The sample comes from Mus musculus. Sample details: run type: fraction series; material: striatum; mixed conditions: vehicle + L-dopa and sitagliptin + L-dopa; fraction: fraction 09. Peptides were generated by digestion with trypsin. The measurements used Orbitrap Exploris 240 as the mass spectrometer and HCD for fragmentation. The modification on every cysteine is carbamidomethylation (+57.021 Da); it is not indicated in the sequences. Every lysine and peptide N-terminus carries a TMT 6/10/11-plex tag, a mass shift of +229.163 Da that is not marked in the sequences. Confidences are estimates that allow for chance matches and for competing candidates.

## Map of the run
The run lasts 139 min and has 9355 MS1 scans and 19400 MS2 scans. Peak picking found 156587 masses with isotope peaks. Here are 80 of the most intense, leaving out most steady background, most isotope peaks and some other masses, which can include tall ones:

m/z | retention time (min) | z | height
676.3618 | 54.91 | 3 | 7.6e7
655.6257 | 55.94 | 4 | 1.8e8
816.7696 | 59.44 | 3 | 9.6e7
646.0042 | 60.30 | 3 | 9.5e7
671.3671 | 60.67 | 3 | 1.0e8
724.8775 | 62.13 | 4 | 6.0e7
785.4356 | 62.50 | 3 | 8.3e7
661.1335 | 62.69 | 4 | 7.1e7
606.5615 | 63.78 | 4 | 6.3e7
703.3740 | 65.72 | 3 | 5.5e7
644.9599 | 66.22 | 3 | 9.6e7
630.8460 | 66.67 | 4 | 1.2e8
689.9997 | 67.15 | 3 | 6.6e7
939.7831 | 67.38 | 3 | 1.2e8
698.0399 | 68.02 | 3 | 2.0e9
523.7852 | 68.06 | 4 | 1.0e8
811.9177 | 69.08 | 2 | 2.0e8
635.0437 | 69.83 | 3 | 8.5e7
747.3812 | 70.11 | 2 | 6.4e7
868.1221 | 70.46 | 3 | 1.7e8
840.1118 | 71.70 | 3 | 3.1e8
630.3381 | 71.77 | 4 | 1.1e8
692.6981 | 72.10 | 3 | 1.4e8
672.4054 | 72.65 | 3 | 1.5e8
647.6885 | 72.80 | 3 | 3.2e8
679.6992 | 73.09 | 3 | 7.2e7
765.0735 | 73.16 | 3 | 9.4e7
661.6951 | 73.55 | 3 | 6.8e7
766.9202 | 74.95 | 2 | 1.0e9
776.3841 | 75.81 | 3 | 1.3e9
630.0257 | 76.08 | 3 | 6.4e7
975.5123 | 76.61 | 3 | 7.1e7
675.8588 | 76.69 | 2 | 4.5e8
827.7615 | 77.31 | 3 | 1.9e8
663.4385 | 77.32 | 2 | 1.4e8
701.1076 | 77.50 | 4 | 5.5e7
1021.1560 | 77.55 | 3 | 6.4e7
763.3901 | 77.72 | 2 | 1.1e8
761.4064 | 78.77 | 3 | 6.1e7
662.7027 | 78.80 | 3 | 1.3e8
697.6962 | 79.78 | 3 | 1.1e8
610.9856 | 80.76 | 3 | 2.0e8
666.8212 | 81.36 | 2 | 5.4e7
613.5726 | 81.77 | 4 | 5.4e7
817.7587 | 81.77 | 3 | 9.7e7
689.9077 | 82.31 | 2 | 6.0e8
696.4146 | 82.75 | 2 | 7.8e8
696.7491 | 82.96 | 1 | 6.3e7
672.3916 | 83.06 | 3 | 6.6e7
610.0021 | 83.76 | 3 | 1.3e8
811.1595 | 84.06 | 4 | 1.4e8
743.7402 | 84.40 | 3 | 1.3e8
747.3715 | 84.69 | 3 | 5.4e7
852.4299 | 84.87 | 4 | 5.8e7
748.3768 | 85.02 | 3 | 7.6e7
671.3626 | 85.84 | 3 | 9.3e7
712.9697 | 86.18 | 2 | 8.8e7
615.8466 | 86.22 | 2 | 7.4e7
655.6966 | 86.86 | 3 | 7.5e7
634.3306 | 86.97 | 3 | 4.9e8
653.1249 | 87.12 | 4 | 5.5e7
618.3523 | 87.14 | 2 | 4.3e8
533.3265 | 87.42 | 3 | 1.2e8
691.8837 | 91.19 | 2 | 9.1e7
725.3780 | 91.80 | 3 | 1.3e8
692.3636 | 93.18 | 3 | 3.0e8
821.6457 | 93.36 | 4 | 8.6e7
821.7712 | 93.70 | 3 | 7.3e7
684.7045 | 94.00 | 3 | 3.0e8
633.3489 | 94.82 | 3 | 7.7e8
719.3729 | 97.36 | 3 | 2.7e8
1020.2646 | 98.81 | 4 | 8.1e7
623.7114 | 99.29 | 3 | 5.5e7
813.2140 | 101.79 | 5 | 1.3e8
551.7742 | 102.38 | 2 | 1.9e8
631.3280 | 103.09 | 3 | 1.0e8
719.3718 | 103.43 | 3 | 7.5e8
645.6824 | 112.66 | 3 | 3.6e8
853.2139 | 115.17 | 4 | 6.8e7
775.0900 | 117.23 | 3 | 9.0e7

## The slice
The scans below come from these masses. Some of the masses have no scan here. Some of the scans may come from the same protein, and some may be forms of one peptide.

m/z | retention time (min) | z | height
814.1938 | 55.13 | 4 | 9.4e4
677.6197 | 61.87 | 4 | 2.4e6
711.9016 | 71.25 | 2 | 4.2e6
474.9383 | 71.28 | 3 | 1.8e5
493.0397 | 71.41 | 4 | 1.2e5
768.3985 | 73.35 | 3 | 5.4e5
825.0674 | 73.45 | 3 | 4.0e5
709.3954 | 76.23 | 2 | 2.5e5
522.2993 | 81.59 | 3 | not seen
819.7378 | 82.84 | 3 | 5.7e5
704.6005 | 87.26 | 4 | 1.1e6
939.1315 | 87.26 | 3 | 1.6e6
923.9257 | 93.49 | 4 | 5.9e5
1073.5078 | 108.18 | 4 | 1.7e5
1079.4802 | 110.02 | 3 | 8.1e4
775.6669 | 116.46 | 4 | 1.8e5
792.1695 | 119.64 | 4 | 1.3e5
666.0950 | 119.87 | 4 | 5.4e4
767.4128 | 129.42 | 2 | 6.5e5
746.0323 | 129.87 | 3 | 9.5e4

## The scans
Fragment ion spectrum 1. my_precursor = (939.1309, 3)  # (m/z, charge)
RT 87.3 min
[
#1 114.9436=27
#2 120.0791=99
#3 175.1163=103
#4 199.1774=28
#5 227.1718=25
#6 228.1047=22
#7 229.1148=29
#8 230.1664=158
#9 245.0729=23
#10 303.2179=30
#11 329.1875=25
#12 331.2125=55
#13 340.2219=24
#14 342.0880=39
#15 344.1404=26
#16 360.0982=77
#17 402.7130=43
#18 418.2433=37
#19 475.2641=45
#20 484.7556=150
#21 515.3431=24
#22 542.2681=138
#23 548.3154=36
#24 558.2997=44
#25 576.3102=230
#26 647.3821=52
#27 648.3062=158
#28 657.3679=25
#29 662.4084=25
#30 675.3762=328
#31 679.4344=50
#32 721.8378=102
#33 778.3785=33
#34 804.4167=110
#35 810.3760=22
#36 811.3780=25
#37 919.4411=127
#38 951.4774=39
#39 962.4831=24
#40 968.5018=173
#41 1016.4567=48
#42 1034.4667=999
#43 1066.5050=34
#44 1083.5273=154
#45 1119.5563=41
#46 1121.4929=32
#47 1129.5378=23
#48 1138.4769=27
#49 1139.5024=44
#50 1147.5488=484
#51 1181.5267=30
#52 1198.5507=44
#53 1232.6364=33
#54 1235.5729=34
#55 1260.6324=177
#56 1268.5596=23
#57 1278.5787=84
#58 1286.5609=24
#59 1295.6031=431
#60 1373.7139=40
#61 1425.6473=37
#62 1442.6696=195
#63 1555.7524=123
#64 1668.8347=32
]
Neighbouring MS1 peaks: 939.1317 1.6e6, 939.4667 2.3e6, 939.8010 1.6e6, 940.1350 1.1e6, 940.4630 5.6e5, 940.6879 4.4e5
Proposed peptides:
1. TSGTVEDDLIIFPDDCEFKR - 0.99
Protein: Proteasomal ubiquitin receptor ADRM1 (Adrm1, Q9JKV1)
Explained peaks:
  1034.4667 b8
  1147.5488 b9
  1295.6031 y8
  675.3762 b5
  576.3102 b4
  1442.6696 y9
  1260.6324 b10
  968.5018 y5
  648.3062 y8++
  230.1664 cleaved tag
  1083.5273 y6
  484.7556 y5++
  542.2681 y6++
  919.4411 b7
  1555.7524 y10
  804.4167 b6
  175.1163 y1
  721.8378 y9++
  120.0791 imm(F)
  1278.5787 y8-NH3
  360.0982 EDD internal
  331.2125 b1
  647.3821 a5
  679.4344 y3
  1016.4567 b8-H2O
  475.2641 b3
  1198.5507 y7
  558.2997 b4-H2O
  1119.5563 a9
  1373.7139 b11
  951.4774 y5-NH3
  342.0880 EDD-H2O internal
  1425.6473 y9-NH3
  418.2433 b2
  548.3154 a4
  1066.5050 y6-NH3
  778.3785 y10++
  1232.6364 a10
  1668.8347 y11
  1181.5267 y7-NH3
  303.2179 a1
  229.1148 VE internal
  199.1774 LI-CO internal
  344.1404 VED internal
  227.1718 LI internal
  662.4084 y3-NH3
  657.3679 b5-H2O
  340.2219 y3++
  515.3431 y2-NH3
  1129.5378 b9-H2O
  245.0729 ED internal

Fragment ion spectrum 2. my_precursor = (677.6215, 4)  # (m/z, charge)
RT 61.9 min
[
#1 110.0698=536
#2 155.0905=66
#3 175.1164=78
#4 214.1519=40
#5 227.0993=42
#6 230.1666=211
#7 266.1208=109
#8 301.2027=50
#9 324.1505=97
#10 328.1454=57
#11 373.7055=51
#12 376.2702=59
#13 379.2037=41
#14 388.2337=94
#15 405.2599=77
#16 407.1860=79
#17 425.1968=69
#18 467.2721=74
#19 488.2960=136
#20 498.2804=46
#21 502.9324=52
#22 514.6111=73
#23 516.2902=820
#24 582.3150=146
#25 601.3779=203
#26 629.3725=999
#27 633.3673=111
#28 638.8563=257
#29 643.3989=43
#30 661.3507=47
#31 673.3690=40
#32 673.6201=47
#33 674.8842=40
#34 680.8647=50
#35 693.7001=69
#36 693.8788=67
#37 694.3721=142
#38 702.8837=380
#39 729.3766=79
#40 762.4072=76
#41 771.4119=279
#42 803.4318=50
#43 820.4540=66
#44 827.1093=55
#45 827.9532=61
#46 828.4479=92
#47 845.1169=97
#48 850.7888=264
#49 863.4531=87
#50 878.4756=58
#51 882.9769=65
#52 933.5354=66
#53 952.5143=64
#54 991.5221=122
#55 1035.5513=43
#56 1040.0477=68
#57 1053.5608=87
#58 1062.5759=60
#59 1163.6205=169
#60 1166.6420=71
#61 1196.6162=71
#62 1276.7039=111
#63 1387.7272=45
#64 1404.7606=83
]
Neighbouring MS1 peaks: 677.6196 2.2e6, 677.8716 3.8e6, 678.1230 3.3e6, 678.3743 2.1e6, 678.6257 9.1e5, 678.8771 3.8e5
Proposed peptides:
1. ASQLPPETLHQITELCGAKR - 0.99
Protein: RalBP1-associated Eps domain-containing protein 2 (Reps2, Q80XA6)
Explained peaks:
  629.3725 b4
  516.2902 b3
  110.0698 imm(H)
  702.8837 y10++
  771.4119 y11++
  638.8563 y9++
  230.1666 cleaved tag
  601.3779 a4
  1163.6205 y8
  582.3150 y8++
  694.3721 y10-NH3++
  488.2960 a3
  991.5221 y15++
  1276.7039 y9
  266.1208 HQ internal
  324.1505 PPE internal
  845.1169 b19+++
  388.2337 b2
  828.4479 y12++ iso1
  1053.5608 b8
  1404.7606 y10
  175.1164 y1
  762.4072 y11-H2O++
  467.2721 y6++
  514.6111 y11+++
  1166.6420 b9
  425.1968 PPET internal
  693.7001 y16+++
  1040.0477 y16++
  693.8788 y10-H2O++
  933.5354 y6
  820.4540 y5
  952.5143 b7
  827.9532 y12++
  1062.5759 y7
  878.4756 y13++
  328.1454 PET internal
  301.2027 b1
  803.4318 y5-NH3
  661.3507 y15+++
  673.6201 precursor-NH3++++ iso1
  498.2804 b3-H2O
  1387.7272 y10-NH3
  1035.5513 b8-H2O
  643.3989 y4-NH3
  227.0993 PE internal
  379.2037 LHQ internal
  673.3690 precursor-NH3++++

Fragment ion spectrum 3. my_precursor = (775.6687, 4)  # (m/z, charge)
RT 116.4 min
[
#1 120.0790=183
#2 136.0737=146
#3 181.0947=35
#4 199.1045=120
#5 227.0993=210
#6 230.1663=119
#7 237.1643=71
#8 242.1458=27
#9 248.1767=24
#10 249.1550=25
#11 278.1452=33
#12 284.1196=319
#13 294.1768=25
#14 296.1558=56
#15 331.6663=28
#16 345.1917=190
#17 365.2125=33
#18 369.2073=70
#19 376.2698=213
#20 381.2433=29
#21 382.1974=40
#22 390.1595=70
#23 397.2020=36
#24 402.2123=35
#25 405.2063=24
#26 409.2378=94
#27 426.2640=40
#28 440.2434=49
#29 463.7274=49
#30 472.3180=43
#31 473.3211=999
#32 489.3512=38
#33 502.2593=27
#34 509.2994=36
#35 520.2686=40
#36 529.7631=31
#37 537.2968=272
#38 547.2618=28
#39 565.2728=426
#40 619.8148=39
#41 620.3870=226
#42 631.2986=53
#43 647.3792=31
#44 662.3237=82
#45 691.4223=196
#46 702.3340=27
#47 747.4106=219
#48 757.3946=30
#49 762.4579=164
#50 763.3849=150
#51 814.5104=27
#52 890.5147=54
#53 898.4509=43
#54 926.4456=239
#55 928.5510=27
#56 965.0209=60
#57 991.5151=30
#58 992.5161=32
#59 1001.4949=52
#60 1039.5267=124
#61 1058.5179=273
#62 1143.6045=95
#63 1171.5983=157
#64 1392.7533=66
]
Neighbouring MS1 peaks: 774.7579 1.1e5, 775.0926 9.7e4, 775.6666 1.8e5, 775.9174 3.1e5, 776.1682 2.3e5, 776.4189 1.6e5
Proposed peptides:
1. N[Deamidated]GYPLPEGLPPTLQPEYLQAAFPK - 0.99
Protein: RalBP1-associated Eps domain-containing protein 2 (Reps2, Q80XA6)
Explained peaks:
  473.3211 y2
  565.2728 b3
  284.1196 PEG internal
  1058.5179 b8
  537.2968 PPTLQ internal
  620.3870 y3
  376.2698 y1
  227.0993 PE internal
  691.4223 y4
  345.1917 b1
  120.0790 imm(F)
  762.4579 y5
  1171.5983 b9
  136.0737 imm(Y)
  199.1045 PT internal
  230.1663 cleaved tag
  1143.6045 a9
  409.2378 LPPT internal
  662.3237 b4
  237.1643 y2++
  390.1595 PEY internal
  1392.7533 y10
  965.0209 y15++
  296.1558 PPT internal
  890.5147 y6
  631.2986 PEYLQ internal
  1001.4949 b7
  440.2434 PTLQ internal
  397.2020 LPEG internal
  402.2123 b2
  181.0947 PT-H2O internal
  365.2125 GLPP internal
  278.1452 PPT-H2O internal
  757.3946 b5-H2O
  547.2618 b3-H2O
  242.1458 LQ internal
  702.3340 PEYLQA internal
  405.2063 YLQ internal

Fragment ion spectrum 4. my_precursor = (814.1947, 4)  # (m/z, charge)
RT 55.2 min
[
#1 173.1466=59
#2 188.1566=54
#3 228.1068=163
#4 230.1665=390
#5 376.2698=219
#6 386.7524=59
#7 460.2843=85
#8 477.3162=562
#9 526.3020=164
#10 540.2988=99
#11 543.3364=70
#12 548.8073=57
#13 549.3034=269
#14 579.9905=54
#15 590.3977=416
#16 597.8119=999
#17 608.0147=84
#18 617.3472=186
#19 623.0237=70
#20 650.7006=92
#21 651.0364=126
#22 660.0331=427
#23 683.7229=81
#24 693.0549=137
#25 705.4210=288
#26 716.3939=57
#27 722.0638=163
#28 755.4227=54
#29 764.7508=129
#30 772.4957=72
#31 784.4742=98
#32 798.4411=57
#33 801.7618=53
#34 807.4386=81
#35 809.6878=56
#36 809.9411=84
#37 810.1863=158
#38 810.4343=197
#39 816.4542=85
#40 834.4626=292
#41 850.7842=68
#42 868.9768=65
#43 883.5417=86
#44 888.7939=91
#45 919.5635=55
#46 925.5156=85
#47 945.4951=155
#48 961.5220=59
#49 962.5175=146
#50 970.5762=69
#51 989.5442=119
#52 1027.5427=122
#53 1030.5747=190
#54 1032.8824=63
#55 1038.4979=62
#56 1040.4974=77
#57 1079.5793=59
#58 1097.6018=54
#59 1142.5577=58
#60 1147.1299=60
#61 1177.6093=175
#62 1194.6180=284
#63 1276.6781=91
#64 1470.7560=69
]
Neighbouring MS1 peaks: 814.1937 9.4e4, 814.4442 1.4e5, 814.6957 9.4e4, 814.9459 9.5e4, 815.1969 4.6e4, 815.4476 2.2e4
Proposed peptides:
1. GKGAFCN[Deamidated]GQKLQVSQQEDITK - 0.99
Protein: Inositol monophosphatase 1 (Impa1, O55023)
Explained peaks:
  597.8119 b7++
  477.3162 y2
  660.0331 b12+++
  590.3977 y3
  230.1665 cleaved tag
  834.4626 y5
  705.4210 y4
  1194.6180 b7
  376.2698 y1
  810.4343 precursor-NH3++++ iso2
  1030.5747 y14++
  617.3472 b11+++
  1177.6093 y8
  722.0638 b14+++
  810.1863 precursor-NH3++++ iso1
  945.4951 y6-NH3
  962.5175 y6
  693.0549 b13+++
  764.7508 b15+++
  989.5442 b12++
  540.2988 b6++
  1276.6781 y9
  888.7939 b18+++
  816.4542 y5-H2O
  460.2843 b5++
  925.5156 b11++
  809.9411 precursor-NH3++++
  807.4386 b16+++
  772.4957 b4
  543.3364 GQK internal
  868.9768 b10++
  386.7524 b4++
  1079.5793 y15-NH3++
  809.6878 precursor-H2O++++
  919.5635 b5

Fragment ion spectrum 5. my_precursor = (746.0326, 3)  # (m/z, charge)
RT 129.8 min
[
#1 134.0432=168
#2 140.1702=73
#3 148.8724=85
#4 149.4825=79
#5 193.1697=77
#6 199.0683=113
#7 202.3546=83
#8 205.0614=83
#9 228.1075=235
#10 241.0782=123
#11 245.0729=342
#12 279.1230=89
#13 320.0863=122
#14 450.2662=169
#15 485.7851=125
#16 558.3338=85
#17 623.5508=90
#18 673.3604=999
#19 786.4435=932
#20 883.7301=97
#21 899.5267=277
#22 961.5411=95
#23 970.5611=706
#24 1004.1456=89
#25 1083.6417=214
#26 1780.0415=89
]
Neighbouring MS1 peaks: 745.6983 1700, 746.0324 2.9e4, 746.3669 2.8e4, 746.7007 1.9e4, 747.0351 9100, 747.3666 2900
Proposed peptides:
1. SLQDIIAILGM[Oxidation]DELSEED - 0.90
Protein: ATP synthase F(1) complex catalytic subunit beta, mitochondrial (Atp5f1b, P56480)
Explained peaks:
  673.3604 b4
  786.4435 b5
  970.5611 b7
  245.0729 y2-H2O
  899.5267 b6
  1083.6417 b8
  134.0432 y1
  320.0863 GM[Oxidation]D internal
  558.3338 b3
  205.0614 GM[Oxidation] internal

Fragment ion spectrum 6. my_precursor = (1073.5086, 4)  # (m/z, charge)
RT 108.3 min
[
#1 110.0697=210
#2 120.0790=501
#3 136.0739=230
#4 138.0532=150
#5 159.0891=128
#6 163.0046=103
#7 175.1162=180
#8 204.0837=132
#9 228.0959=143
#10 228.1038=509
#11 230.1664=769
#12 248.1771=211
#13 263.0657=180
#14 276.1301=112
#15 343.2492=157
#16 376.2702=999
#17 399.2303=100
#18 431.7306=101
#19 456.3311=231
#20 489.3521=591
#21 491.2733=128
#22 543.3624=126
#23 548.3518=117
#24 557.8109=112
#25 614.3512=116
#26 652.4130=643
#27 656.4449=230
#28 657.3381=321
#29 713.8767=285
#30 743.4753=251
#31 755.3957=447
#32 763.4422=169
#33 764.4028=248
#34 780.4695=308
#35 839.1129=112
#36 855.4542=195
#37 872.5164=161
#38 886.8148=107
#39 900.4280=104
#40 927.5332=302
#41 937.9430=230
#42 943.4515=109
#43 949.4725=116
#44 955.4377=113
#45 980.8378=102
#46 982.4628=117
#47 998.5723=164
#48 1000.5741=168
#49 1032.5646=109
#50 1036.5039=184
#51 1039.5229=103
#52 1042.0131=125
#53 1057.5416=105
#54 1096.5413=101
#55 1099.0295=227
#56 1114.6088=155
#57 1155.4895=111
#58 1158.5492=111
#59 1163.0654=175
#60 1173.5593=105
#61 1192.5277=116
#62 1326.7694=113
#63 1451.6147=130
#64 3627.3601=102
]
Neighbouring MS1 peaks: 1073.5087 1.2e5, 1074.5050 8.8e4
Proposed peptides:
1. LISLSEQNLVDCSHAQ[Deamidated]GNQGCNGGLM[Oxidation]DFAFQYIK with an M+1 precursor - 0.40
2. LISLSEQNLVDCSHAQGN[Deamidated]QGCNGGLM[Oxidation]DFAFQYIK with an M+1 precursor - 0.25
3. LISLSEQNLVDCSHAQGNQGCN[Deamidated]GGLM[Oxidation]DFAFQYIK with an M+1 precursor - 0.20
Protein: Procathepsin L (Ctsl, P06797)
Explained peaks (best match):
  376.2702 y1
  230.1664 cleaved tag
  652.4130 y3
  489.3521 y2
  120.0790 imm(F)
  780.4695 y4
  927.5332 y5
  743.4753 b5
  456.3311 b2
  136.0739 imm(Y)
  656.4449 b4
  1099.0295 b18++
  110.0697 imm(H)
  263.0657 M[Oxidation]D internal
  763.4422 y4-NH3
  1000.5741 b7
  998.5723 y6
  872.5164 b6
  343.2492 b1
  1114.6088 b8
  491.2733 y6-NH3++
  543.3624 b3
  1042.0131 b17++
  1326.7694 b10
  276.1301 FQ internal

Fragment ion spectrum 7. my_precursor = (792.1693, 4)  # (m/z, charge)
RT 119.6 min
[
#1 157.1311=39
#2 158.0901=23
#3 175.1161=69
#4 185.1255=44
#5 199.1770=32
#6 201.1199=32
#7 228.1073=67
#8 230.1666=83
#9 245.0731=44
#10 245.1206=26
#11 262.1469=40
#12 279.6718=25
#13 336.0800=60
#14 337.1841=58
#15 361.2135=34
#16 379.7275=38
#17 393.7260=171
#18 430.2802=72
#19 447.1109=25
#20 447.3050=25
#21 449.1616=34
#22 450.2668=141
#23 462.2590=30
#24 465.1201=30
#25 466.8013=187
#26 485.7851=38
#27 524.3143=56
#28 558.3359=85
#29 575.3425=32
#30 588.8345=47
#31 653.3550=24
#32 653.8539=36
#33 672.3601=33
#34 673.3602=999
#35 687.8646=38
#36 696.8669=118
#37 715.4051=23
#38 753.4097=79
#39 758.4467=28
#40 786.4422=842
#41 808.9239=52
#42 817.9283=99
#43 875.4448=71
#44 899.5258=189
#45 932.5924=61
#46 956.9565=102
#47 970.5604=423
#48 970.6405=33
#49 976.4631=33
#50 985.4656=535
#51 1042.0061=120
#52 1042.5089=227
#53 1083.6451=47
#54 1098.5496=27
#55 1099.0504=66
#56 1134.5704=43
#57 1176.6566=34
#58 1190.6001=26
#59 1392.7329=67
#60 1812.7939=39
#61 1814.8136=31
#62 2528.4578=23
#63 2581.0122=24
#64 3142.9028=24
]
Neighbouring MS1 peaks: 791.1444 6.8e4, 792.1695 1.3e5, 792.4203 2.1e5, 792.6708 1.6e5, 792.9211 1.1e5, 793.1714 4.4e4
Compared with scan 5, the neutral mass is about 929.57 Da heavier. Shared peaks include scan 5's b3, b4, b5, b6, b7 and b8.
Proposed peptides:
1. SLQDIIAILGM[Dioxidation]DELSEEDKLTVSR - 0.90
Protein: ATP synthase F(1) complex catalytic subunit beta, mitochondrial (Atp5f1b, P56480)
Explained peaks:
  673.3602 b4
  786.4422 b5
  985.4656 y15++
  970.5604 b7
  1042.5089 y16++ iso1
  899.5258 b6
  466.8013 y6++
  1042.0061 y16++
  696.8669 y10++
  956.9565 y14++
  817.9283 y12++
  558.3359 b3
  230.1666 cleaved tag
  753.4097 y11++
  430.2802 b2
  875.4448 y13++
  175.1161 y1
  1392.7329 y10
  1099.0504 y17++ iso1
  932.5924 y6
  336.0800 GM[Dioxidation]D internal
  524.3143 y7++
  808.9239 y12-H2O++
  588.8345 y8++
  1083.6451 b8
  185.1255 IA internal
  245.0731 DE internal
  262.1469 y2
  157.1311 IA-CO internal
  687.8646 y10-H2O++
  653.8539 y9++ iso1
  449.1616 LGM[Dioxidation]D internal
  1176.6566 y8
  361.2135 y3
  976.4631 y15-H2O++
  575.3425 y5
  201.1199 LS internal
  462.2590 y4
  465.1201 GM[Dioxidation]DE internal
  758.4467 a5
  1098.5496 y17++
  245.1206 y2-NH3
  1190.6001 y19++
  653.3550 y9++
  158.0901 y1-NH3
  715.4051 EDKL internal

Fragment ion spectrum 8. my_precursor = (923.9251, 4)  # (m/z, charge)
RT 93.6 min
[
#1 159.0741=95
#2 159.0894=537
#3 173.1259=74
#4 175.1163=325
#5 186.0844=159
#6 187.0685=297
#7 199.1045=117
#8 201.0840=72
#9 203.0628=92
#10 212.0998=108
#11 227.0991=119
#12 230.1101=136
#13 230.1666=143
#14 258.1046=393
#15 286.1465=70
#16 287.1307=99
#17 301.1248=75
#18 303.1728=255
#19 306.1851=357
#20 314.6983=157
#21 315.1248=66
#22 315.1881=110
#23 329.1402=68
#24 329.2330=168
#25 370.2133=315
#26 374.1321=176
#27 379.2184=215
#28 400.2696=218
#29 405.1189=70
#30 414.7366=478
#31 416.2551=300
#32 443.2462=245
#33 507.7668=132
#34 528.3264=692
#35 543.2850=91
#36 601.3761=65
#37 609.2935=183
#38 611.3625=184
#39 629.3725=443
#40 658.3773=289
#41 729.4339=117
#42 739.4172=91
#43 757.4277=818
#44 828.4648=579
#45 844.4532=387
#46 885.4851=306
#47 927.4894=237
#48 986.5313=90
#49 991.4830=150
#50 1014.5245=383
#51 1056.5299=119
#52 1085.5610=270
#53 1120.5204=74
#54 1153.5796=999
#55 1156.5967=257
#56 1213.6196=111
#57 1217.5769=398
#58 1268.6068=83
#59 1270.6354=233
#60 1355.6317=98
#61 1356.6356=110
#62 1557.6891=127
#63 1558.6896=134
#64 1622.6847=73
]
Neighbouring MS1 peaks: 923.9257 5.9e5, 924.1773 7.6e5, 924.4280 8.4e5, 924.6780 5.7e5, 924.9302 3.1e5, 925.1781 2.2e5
Proposed peptides:
1. VAQTQAGEAAGGWTGQESLSDSDPEM[Oxidation]WELLQR - 0.99
Protein: Serine hydroxymethyltransferase, mitochondrial (Shmt2, Q9CZN7)
Explained peaks:
  1153.5796 y9-CH4SO
  757.4277 b5
  528.3264 b3
  828.4648 b6
  159.0894 imm(W)
  629.3725 b4
  1217.5769 y9
  258.1046 QE internal
  844.4532 y6
  1014.5245 b8
  175.1163 y1
  885.4851 b7
  416.2551 y3
  187.0685 GE internal
  658.3773 y5
  1085.5610 b9
  1156.5967 b10
  303.1728 y2
  927.4894 y7-CH4SO
  1270.6354 b12
  400.2696 b2
  611.3625 b4-H2O
  609.2935 y9++
  374.1321 PEM[Oxidation] internal
  329.2330 b1
  186.0844 GQ internal
  991.4830 y7
  230.1666 cleaved tag
  230.1101 QT internal
  1558.6896 y13-CH4SO iso1
  1557.6891 y13-CH4SO
  227.0991 PE internal
  1056.5299 y8-CH4SO
  199.1045 PE-CO internal
  729.4339 a5
  1213.6196 b11
  1356.6356 y11-CH4SO iso1
  212.0998 QT-H2O internal
  287.1307 TGQ internal
  1355.6317 y11-CH4SO
  159.0741 TG internal
  203.0628 SD internal
  739.4172 b5-H2O
  986.5313 a8
  1268.6068 y10-CH4SO
  301.1248 GGW internal
  1120.5204 y8
  201.0840 EA internal
  405.1189 SDSD internal
  286.1465 y2-NH3
  329.1402 AGEA internal
  315.1248 GQE internal
  601.3761 a4

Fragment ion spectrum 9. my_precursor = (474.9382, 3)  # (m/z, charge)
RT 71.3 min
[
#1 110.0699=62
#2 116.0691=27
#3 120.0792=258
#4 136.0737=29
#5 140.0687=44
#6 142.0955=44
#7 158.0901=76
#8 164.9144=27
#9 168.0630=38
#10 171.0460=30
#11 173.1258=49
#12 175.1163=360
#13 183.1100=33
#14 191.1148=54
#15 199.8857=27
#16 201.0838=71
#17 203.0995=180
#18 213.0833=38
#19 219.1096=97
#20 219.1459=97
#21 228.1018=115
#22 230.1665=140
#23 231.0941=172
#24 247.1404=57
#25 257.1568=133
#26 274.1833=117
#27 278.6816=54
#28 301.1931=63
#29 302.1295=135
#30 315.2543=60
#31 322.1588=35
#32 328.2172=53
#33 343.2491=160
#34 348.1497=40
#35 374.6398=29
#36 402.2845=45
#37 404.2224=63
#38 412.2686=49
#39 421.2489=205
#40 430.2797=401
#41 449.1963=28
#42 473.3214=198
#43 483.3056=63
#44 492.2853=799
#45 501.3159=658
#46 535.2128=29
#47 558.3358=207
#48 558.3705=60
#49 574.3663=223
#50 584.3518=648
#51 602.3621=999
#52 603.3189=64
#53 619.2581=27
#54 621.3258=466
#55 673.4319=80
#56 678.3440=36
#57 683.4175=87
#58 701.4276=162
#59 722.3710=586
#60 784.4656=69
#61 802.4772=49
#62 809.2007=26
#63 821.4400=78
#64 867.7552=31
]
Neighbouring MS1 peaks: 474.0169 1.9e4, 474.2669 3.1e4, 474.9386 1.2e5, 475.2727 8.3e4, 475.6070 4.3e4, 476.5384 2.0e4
Proposed peptides:
1. LSATVTEAFVR - 0.99
Protein: Valine--tRNA ligase (Vars1, Q9Z1Q9)
Explained peaks:
  602.3621 b4
  492.2853 y4
  501.3159 b3
  584.3518 b4-H2O
  722.3710 y6
  621.3258 y5
  430.2797 b2
  175.1163 y1
  120.0792 imm(F)
  574.3663 a4
  421.2489 y3
  473.3214 a3
  203.0995 TE-CO internal
  231.0941 TE internal
  701.4276 b5
  343.2491 b1
  230.1665 cleaved tag
  302.1295 TEA internal
  257.1568 y2-NH3
  274.1833 y2
  219.1096 AF internal
  219.1459 FV-CO internal
  683.4175 b5-H2O
  673.4319 a5
  821.4400 y7
  158.0901 y1-NH3
  201.0838 EA internal
  784.4656 b6-H2O
  603.3189 y5-H2O
  483.3056 b3-H2O
  404.2224 y3-NH3
  315.2543 a1
  247.1404 FV internal
  191.1148 AF-CO internal
  412.2686 b2-H2O
  802.4772 b6
  402.2845 a2
  348.1497 EAF internal
  213.0833 TE-H2O internal
  449.1963 TEAF internal

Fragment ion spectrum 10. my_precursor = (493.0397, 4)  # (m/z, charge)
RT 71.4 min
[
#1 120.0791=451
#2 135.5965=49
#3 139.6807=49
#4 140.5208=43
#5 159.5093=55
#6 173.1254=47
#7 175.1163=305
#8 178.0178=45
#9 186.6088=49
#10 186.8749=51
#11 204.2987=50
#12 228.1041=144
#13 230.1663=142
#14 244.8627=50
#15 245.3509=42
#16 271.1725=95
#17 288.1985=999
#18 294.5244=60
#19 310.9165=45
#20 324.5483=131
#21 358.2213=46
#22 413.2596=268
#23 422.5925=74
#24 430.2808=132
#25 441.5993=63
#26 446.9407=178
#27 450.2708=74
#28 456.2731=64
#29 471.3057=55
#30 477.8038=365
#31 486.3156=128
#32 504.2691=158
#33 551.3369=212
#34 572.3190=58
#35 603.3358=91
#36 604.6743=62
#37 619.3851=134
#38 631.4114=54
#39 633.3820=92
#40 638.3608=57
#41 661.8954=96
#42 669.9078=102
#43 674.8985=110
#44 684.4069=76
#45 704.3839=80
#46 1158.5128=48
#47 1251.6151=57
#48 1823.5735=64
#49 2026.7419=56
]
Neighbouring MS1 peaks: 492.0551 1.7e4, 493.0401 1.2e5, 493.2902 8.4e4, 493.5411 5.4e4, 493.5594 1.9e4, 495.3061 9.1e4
Proposed peptides:
1. KLRDFFTVTDLR - 0.99
Protein: Netrin-G1 (Ntng1, Q8R4G0)
Explained peaks:
  288.1985 y2
  120.0791 imm(F)
  477.8038 b4-NH3++
  175.1163 y1
  551.3369 b5-NH3++
  504.2691 y4
  230.1663 cleaved tag
  324.5483 b4+++
  486.3156 b4++
  674.8985 b7-H2O++
  271.1725 y2-NH3
  633.3820 b6++
  603.3358 y5
  704.3839 y6
  422.5925 b6+++
  456.2731 b7+++

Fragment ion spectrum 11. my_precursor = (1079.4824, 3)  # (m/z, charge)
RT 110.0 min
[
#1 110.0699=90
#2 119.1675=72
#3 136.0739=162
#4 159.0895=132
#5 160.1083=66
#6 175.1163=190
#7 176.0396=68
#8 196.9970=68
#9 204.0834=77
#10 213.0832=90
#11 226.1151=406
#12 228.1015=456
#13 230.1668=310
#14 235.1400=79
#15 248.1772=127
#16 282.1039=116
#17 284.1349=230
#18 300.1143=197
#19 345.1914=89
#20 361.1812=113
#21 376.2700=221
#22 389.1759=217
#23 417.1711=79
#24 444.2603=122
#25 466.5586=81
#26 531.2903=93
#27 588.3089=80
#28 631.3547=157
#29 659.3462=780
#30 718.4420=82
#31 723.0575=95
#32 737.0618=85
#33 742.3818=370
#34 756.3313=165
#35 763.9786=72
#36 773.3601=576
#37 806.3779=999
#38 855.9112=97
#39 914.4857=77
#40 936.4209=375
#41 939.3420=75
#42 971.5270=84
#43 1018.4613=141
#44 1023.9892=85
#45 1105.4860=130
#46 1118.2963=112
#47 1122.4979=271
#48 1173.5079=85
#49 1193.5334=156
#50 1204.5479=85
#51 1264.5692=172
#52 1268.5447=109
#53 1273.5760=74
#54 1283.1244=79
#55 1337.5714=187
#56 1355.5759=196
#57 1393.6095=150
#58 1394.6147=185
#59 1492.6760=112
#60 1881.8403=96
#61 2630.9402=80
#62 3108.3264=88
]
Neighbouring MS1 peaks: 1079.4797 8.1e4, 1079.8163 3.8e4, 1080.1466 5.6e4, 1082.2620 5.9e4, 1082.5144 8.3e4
Proposed peptides:
1. DVSGAM[Oxidation]PDSYSPQYVEAAWYPWWER with an M+1 precursor - 0.98
Protein: Valine--tRNA ligase (Vars1, Q9Z1Q9)
Explained peaks:
  806.3779 b6
  659.3462 b5
  773.3601 y5
  226.1151 PQ internal
  936.4209 y6
  742.3818 b6-CH4SO
  230.1668 cleaved tag
  1122.4979 y7
  284.1349 PW internal
  389.1759 PQY internal
  300.1143 PDS internal
  1355.5759 b11
  175.1163 y1
  1337.5714 b11-H2O
  1394.6147 y10 iso1
  1264.5692 y9
  756.3313 y5-NH3
  136.0739 imm(Y)
  631.3547 a5
  1193.5334 y8
  1393.6095 y10
  1018.4613 b8
  159.0895 imm(W)
  1105.4860 b9
  444.2603 b2
  282.1039 PDS-H2O internal
  1492.6760 y11
  1268.5447 b10
  531.2903 b3
  213.0832 PD internal
  345.1914 b1
  1204.5479 b10-CH4SO
  588.3089 b4

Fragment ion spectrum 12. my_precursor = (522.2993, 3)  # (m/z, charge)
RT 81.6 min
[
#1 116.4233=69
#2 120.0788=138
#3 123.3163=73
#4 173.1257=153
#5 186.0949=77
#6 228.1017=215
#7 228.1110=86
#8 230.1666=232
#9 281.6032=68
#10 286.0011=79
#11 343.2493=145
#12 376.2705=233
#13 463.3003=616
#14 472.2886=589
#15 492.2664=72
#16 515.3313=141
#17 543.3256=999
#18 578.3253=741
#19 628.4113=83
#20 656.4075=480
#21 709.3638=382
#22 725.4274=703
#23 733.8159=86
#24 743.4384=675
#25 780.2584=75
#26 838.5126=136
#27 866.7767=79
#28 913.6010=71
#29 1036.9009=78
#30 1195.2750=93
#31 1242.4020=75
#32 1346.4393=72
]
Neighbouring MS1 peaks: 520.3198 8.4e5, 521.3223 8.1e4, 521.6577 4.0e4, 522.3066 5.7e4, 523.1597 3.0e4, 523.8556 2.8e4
Proposed peptides:
1. LEAISIMDSK - 0.99
Protein: Valine--tRNA ligase (Vars1, Q9Z1Q9)
Explained peaks:
  543.3256 b3
  578.3253 y3
  725.4274 b5-H2O
  743.4384 b5
  463.3003 y2
  472.2886 b2
  656.4075 b4
  709.3638 y4
  376.2705 y1
  230.1666 cleaved tag
  343.2493 b1
  515.3313 a3
  838.5126 b6-H2O
  628.4113 a4

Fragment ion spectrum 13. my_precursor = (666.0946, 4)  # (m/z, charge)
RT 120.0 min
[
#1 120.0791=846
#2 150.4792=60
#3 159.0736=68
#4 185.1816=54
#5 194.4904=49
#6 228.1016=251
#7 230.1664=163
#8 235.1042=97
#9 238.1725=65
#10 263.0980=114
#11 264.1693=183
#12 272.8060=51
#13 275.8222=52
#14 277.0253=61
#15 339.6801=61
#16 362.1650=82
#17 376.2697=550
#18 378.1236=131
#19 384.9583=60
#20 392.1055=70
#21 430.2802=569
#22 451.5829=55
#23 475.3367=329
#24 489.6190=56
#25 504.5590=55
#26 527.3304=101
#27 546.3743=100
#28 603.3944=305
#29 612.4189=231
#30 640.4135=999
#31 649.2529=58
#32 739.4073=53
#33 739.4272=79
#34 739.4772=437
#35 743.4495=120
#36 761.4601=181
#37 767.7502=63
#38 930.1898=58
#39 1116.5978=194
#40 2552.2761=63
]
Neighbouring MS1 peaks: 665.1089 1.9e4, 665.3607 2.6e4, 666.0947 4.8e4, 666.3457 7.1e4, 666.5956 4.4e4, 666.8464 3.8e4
Proposed peptides:
1. SLPIVFDDFVDM[Oxidation]EFGTGAVK - 0.99
Protein: Valine--tRNA ligase (Vars1, Q9Z1Q9)
Explained peaks:
  640.4135 b4
  120.0791 imm(F)
  430.2802 b2
  376.2697 y1
  739.4772 b5
  475.3367 y2
  603.3944 y4
  612.4189 a4
  1116.5978 b8
  761.4601 y6
  230.1664 cleaved tag
  378.1236 FDD internal
  743.4495 y6-H2O
  263.0980 FD internal
  527.3304 b3
  546.3743 y3
  235.1042 FD-CO internal
  362.1650 VFD internal
  392.1055 DM[Oxidation]E internal
  159.0736 GT internal
  238.1725 y2++

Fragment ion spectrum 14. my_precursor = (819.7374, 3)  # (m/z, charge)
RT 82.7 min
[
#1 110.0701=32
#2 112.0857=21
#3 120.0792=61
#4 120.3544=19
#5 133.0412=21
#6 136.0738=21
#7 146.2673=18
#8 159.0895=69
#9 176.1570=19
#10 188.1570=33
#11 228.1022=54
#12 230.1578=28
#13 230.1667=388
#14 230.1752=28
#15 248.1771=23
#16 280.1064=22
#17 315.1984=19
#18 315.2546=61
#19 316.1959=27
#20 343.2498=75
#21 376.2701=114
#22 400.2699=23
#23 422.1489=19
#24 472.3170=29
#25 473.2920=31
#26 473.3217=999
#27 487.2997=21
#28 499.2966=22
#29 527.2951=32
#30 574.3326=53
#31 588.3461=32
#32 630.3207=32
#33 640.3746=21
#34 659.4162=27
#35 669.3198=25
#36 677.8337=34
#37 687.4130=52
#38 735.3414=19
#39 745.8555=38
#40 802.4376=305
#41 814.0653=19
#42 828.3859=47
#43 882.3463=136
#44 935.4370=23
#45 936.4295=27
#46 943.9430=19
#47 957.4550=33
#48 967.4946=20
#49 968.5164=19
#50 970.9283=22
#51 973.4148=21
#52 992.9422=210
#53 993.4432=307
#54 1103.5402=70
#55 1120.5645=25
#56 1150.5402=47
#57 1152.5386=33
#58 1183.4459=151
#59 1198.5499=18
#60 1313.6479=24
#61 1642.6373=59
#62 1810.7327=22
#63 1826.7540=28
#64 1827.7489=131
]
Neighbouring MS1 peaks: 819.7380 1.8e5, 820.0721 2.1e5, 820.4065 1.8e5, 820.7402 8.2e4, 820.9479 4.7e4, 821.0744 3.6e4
Proposed peptides:
1. LGSSLDWDRACFTMDPK - 0.99
Protein: Valine--tRNA ligase (Vars1, Q9Z1Q9)
Explained peaks:
  473.3217 y2
  230.1667 cleaved tag
  993.4432 b15++ iso1
  802.4376 b6
  992.9422 b15++
  376.2701 y1
  343.2498 b1
  1103.5402 b8
  159.0895 imm(W)
  120.0792 imm(F)
  315.2546 a1
  574.3326 b4
  687.4130 b5
  828.3859 y11++
  745.8555 b11++
  677.8337 y9++
  588.3461 y3
  630.3207 b9++
  659.4162 a5
  669.3198 y9-NH3++
  1313.6479 b10-NH3
  400.2699 b2
  935.4370 b14++
  133.0412 imm(C(cam))
  487.2997 b3
  112.0857 imm(R-NH3)
  967.4946 y6
  735.3414 y10++
  814.0653 precursor-NH3+++

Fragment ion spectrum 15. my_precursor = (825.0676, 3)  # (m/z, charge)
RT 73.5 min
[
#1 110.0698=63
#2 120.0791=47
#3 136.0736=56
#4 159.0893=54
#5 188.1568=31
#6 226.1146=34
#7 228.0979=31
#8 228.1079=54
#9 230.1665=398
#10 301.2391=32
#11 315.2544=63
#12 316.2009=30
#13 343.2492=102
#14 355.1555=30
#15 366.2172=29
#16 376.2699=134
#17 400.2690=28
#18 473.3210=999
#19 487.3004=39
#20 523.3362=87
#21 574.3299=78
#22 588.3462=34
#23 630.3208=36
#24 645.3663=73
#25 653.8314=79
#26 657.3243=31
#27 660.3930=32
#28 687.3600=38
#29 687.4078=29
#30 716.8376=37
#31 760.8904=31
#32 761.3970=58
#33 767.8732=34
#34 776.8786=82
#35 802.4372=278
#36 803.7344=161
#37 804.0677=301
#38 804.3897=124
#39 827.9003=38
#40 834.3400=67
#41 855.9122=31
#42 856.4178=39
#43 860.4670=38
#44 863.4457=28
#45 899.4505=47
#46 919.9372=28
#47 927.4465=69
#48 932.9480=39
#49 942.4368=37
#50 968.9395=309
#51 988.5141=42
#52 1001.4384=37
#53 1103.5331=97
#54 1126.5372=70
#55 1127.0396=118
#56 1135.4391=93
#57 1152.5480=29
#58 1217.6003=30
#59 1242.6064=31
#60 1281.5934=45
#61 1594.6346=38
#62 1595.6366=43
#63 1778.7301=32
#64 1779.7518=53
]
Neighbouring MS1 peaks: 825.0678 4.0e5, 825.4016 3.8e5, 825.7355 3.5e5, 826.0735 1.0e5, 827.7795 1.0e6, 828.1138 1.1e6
Compared with scan 14, the neutral mass is about 15.99 Da heavier. The peaks in common include scan 14's b4, b5, b6, b8, b9++, y1, y2 and y3.
Proposed peptides:
1. LGSSLDWDRACFTM[Oxidation]DPK - 0.99
Protein: Valine--tRNA ligase (Vars1, Q9Z1Q9)
Explained peaks:
  473.3210 y2
  230.1665 cleaved tag
  804.0677 precursor-CH4SO+++ iso1
  802.4372 b6
  803.7344 precursor-CH4SO+++
  376.2699 y1
  343.2492 b1
  1103.5331 b8
  574.3299 b4
  315.2544 a1
  159.0893 imm(W)
  120.0791 imm(F)
  988.5141 b7
  487.3004 b3
  630.3208 b9++
  588.3462 y3
  657.3243 b10-NH3++
  1242.6064 b9-NH3
  687.4078 b5
  400.2690 b2

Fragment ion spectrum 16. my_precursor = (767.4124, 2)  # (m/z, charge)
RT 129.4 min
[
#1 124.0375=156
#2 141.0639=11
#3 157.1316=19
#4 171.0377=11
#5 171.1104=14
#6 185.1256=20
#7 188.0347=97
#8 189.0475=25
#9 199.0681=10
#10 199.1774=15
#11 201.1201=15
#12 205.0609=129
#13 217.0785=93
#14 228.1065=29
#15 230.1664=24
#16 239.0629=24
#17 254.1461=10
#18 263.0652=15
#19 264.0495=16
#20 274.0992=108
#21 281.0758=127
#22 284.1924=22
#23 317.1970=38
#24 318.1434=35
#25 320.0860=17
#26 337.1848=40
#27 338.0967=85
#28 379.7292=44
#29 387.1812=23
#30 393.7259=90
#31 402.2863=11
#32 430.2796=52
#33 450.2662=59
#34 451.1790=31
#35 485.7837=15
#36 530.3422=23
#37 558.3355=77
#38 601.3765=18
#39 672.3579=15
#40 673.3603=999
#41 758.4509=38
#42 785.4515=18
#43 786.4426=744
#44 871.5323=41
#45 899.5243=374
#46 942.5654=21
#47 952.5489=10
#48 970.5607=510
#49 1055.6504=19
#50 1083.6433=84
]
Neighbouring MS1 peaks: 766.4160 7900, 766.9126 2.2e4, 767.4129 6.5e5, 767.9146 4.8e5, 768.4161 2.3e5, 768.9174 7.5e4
Relative to scan 5, this peptide measures about 702.27 Da lighter. The peaks in common include that scan's b3, b4, b5, b6, b7 and b8.
Proposed peptides:
1. SLQDIIAILGM[Oxidation]D - 0.99
Protein: ATP synthase F(1) complex catalytic subunit beta, mitochondrial (Atp5f1b, P56480)
Explained peaks:
  673.3603 b4
  786.4426 b5
  970.5607 b7
  899.5243 b6
  205.0609 GM[Oxidation] internal
  281.0758 y2
  274.0992 y3-CH4SO
  217.0785 y2-CH4SO
  338.0967 y3
  1083.6433 b8
  558.3355 b3
  430.2796 b2
  871.5323 a6
  317.1970 b1
  758.4509 a5
  318.1434 LGM[Oxidation] internal
  451.1790 y4
  230.1664 cleaved tag
  387.1812 y4-CH4SO
  530.3422 a3
  284.1924 ILG internal
  942.5654 a7
  185.1256 IA internal
  157.1316 IA-CO internal
  1055.6504 a8
  320.0860 y3-H2O
  263.0652 y2-H2O
  171.1104 LG internal
  402.2863 a2
  952.5489 b7-H2O

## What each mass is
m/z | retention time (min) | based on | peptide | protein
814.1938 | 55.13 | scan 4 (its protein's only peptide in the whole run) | GKGAFCN[Deamidated]GQKLQVSQQEDITK | Impa1 (rests on one peptide)
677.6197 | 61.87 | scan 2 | ASQLPPETLHQITELCGAKR | Reps2
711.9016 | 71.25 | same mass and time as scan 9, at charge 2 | LSATVTEAFVR | Vars1
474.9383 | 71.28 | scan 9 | LSATVTEAFVR | Vars1
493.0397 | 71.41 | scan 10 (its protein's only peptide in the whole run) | KLRDFFTVTDLR | Ntng1 (rests on one peptide)
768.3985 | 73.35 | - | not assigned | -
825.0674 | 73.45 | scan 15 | LGSSLDWDRACFTM[Oxidation]DPK | Vars1
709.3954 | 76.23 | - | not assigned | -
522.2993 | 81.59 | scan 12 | LEAISIMDSK | Vars1
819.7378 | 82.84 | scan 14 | LGSSLDWDRACFTMDPK | Vars1
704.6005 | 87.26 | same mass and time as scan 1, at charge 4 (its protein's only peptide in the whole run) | TSGTVEDDLIIFPDDCEFKR | Adrm1 (rests on one peptide)
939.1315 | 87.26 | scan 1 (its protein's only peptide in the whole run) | TSGTVEDDLIIFPDDCEFKR | Adrm1 (rests on one peptide)
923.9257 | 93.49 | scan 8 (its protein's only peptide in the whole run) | VAQTQAGEAAGGWTGQESLSDSDPEM[Oxidation]WELLQR | Shmt2 (rests on one peptide)
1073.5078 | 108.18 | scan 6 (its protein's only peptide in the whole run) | LISLSEQNLVDCSHAQ[Deamidated]GNQGCNGGLM[Oxidation]DFAFQYIK with an M+1 precursor (uncertain) | Ctsl (rests on one peptide)
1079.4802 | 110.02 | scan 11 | DVSGAM[Oxidation]PDSYSPQYVEAAWYPWWER with an M+1 precursor | Vars1
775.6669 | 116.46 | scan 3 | N[Deamidated]GYPLPEGLPPTLQPEYLQAAFPK | Reps2
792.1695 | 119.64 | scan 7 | SLQDIIAILGM[Dioxidation]DELSEEDKLTVSR | Atp5f1b
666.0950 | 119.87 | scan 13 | SLPIVFDDFVDM[Oxidation]EFGTGAVK | Vars1
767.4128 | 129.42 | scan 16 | SLQDIIAILGM[Oxidation]D | Atp5f1b
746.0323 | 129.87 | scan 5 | SLQDIIAILGM[Oxidation]DELSEED | Atp5f1b

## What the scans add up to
- Scans 2 and 3: 2 peptides of RalBP1-associated Eps domain-containing protein 2 (Reps2, Q80XA6). These scans cover residues 68-87 and 338-361 of its 647 residues.
- Scans 5, 7 and 16: 3 peptides of ATP synthase F(1) complex catalytic subunit beta, mitochondrial (Atp5f1b, P56480). These scans cover residues 433-456 of its 529 residues.
- Scans 9, 11, 12, 13, 14 and 15: 5 peptides of Valine--tRNA ligase (Vars1, Q9Z1Q9). These scans cover residues 290-314, 433-460, 571-590 and 608-617 of its 1263 residues.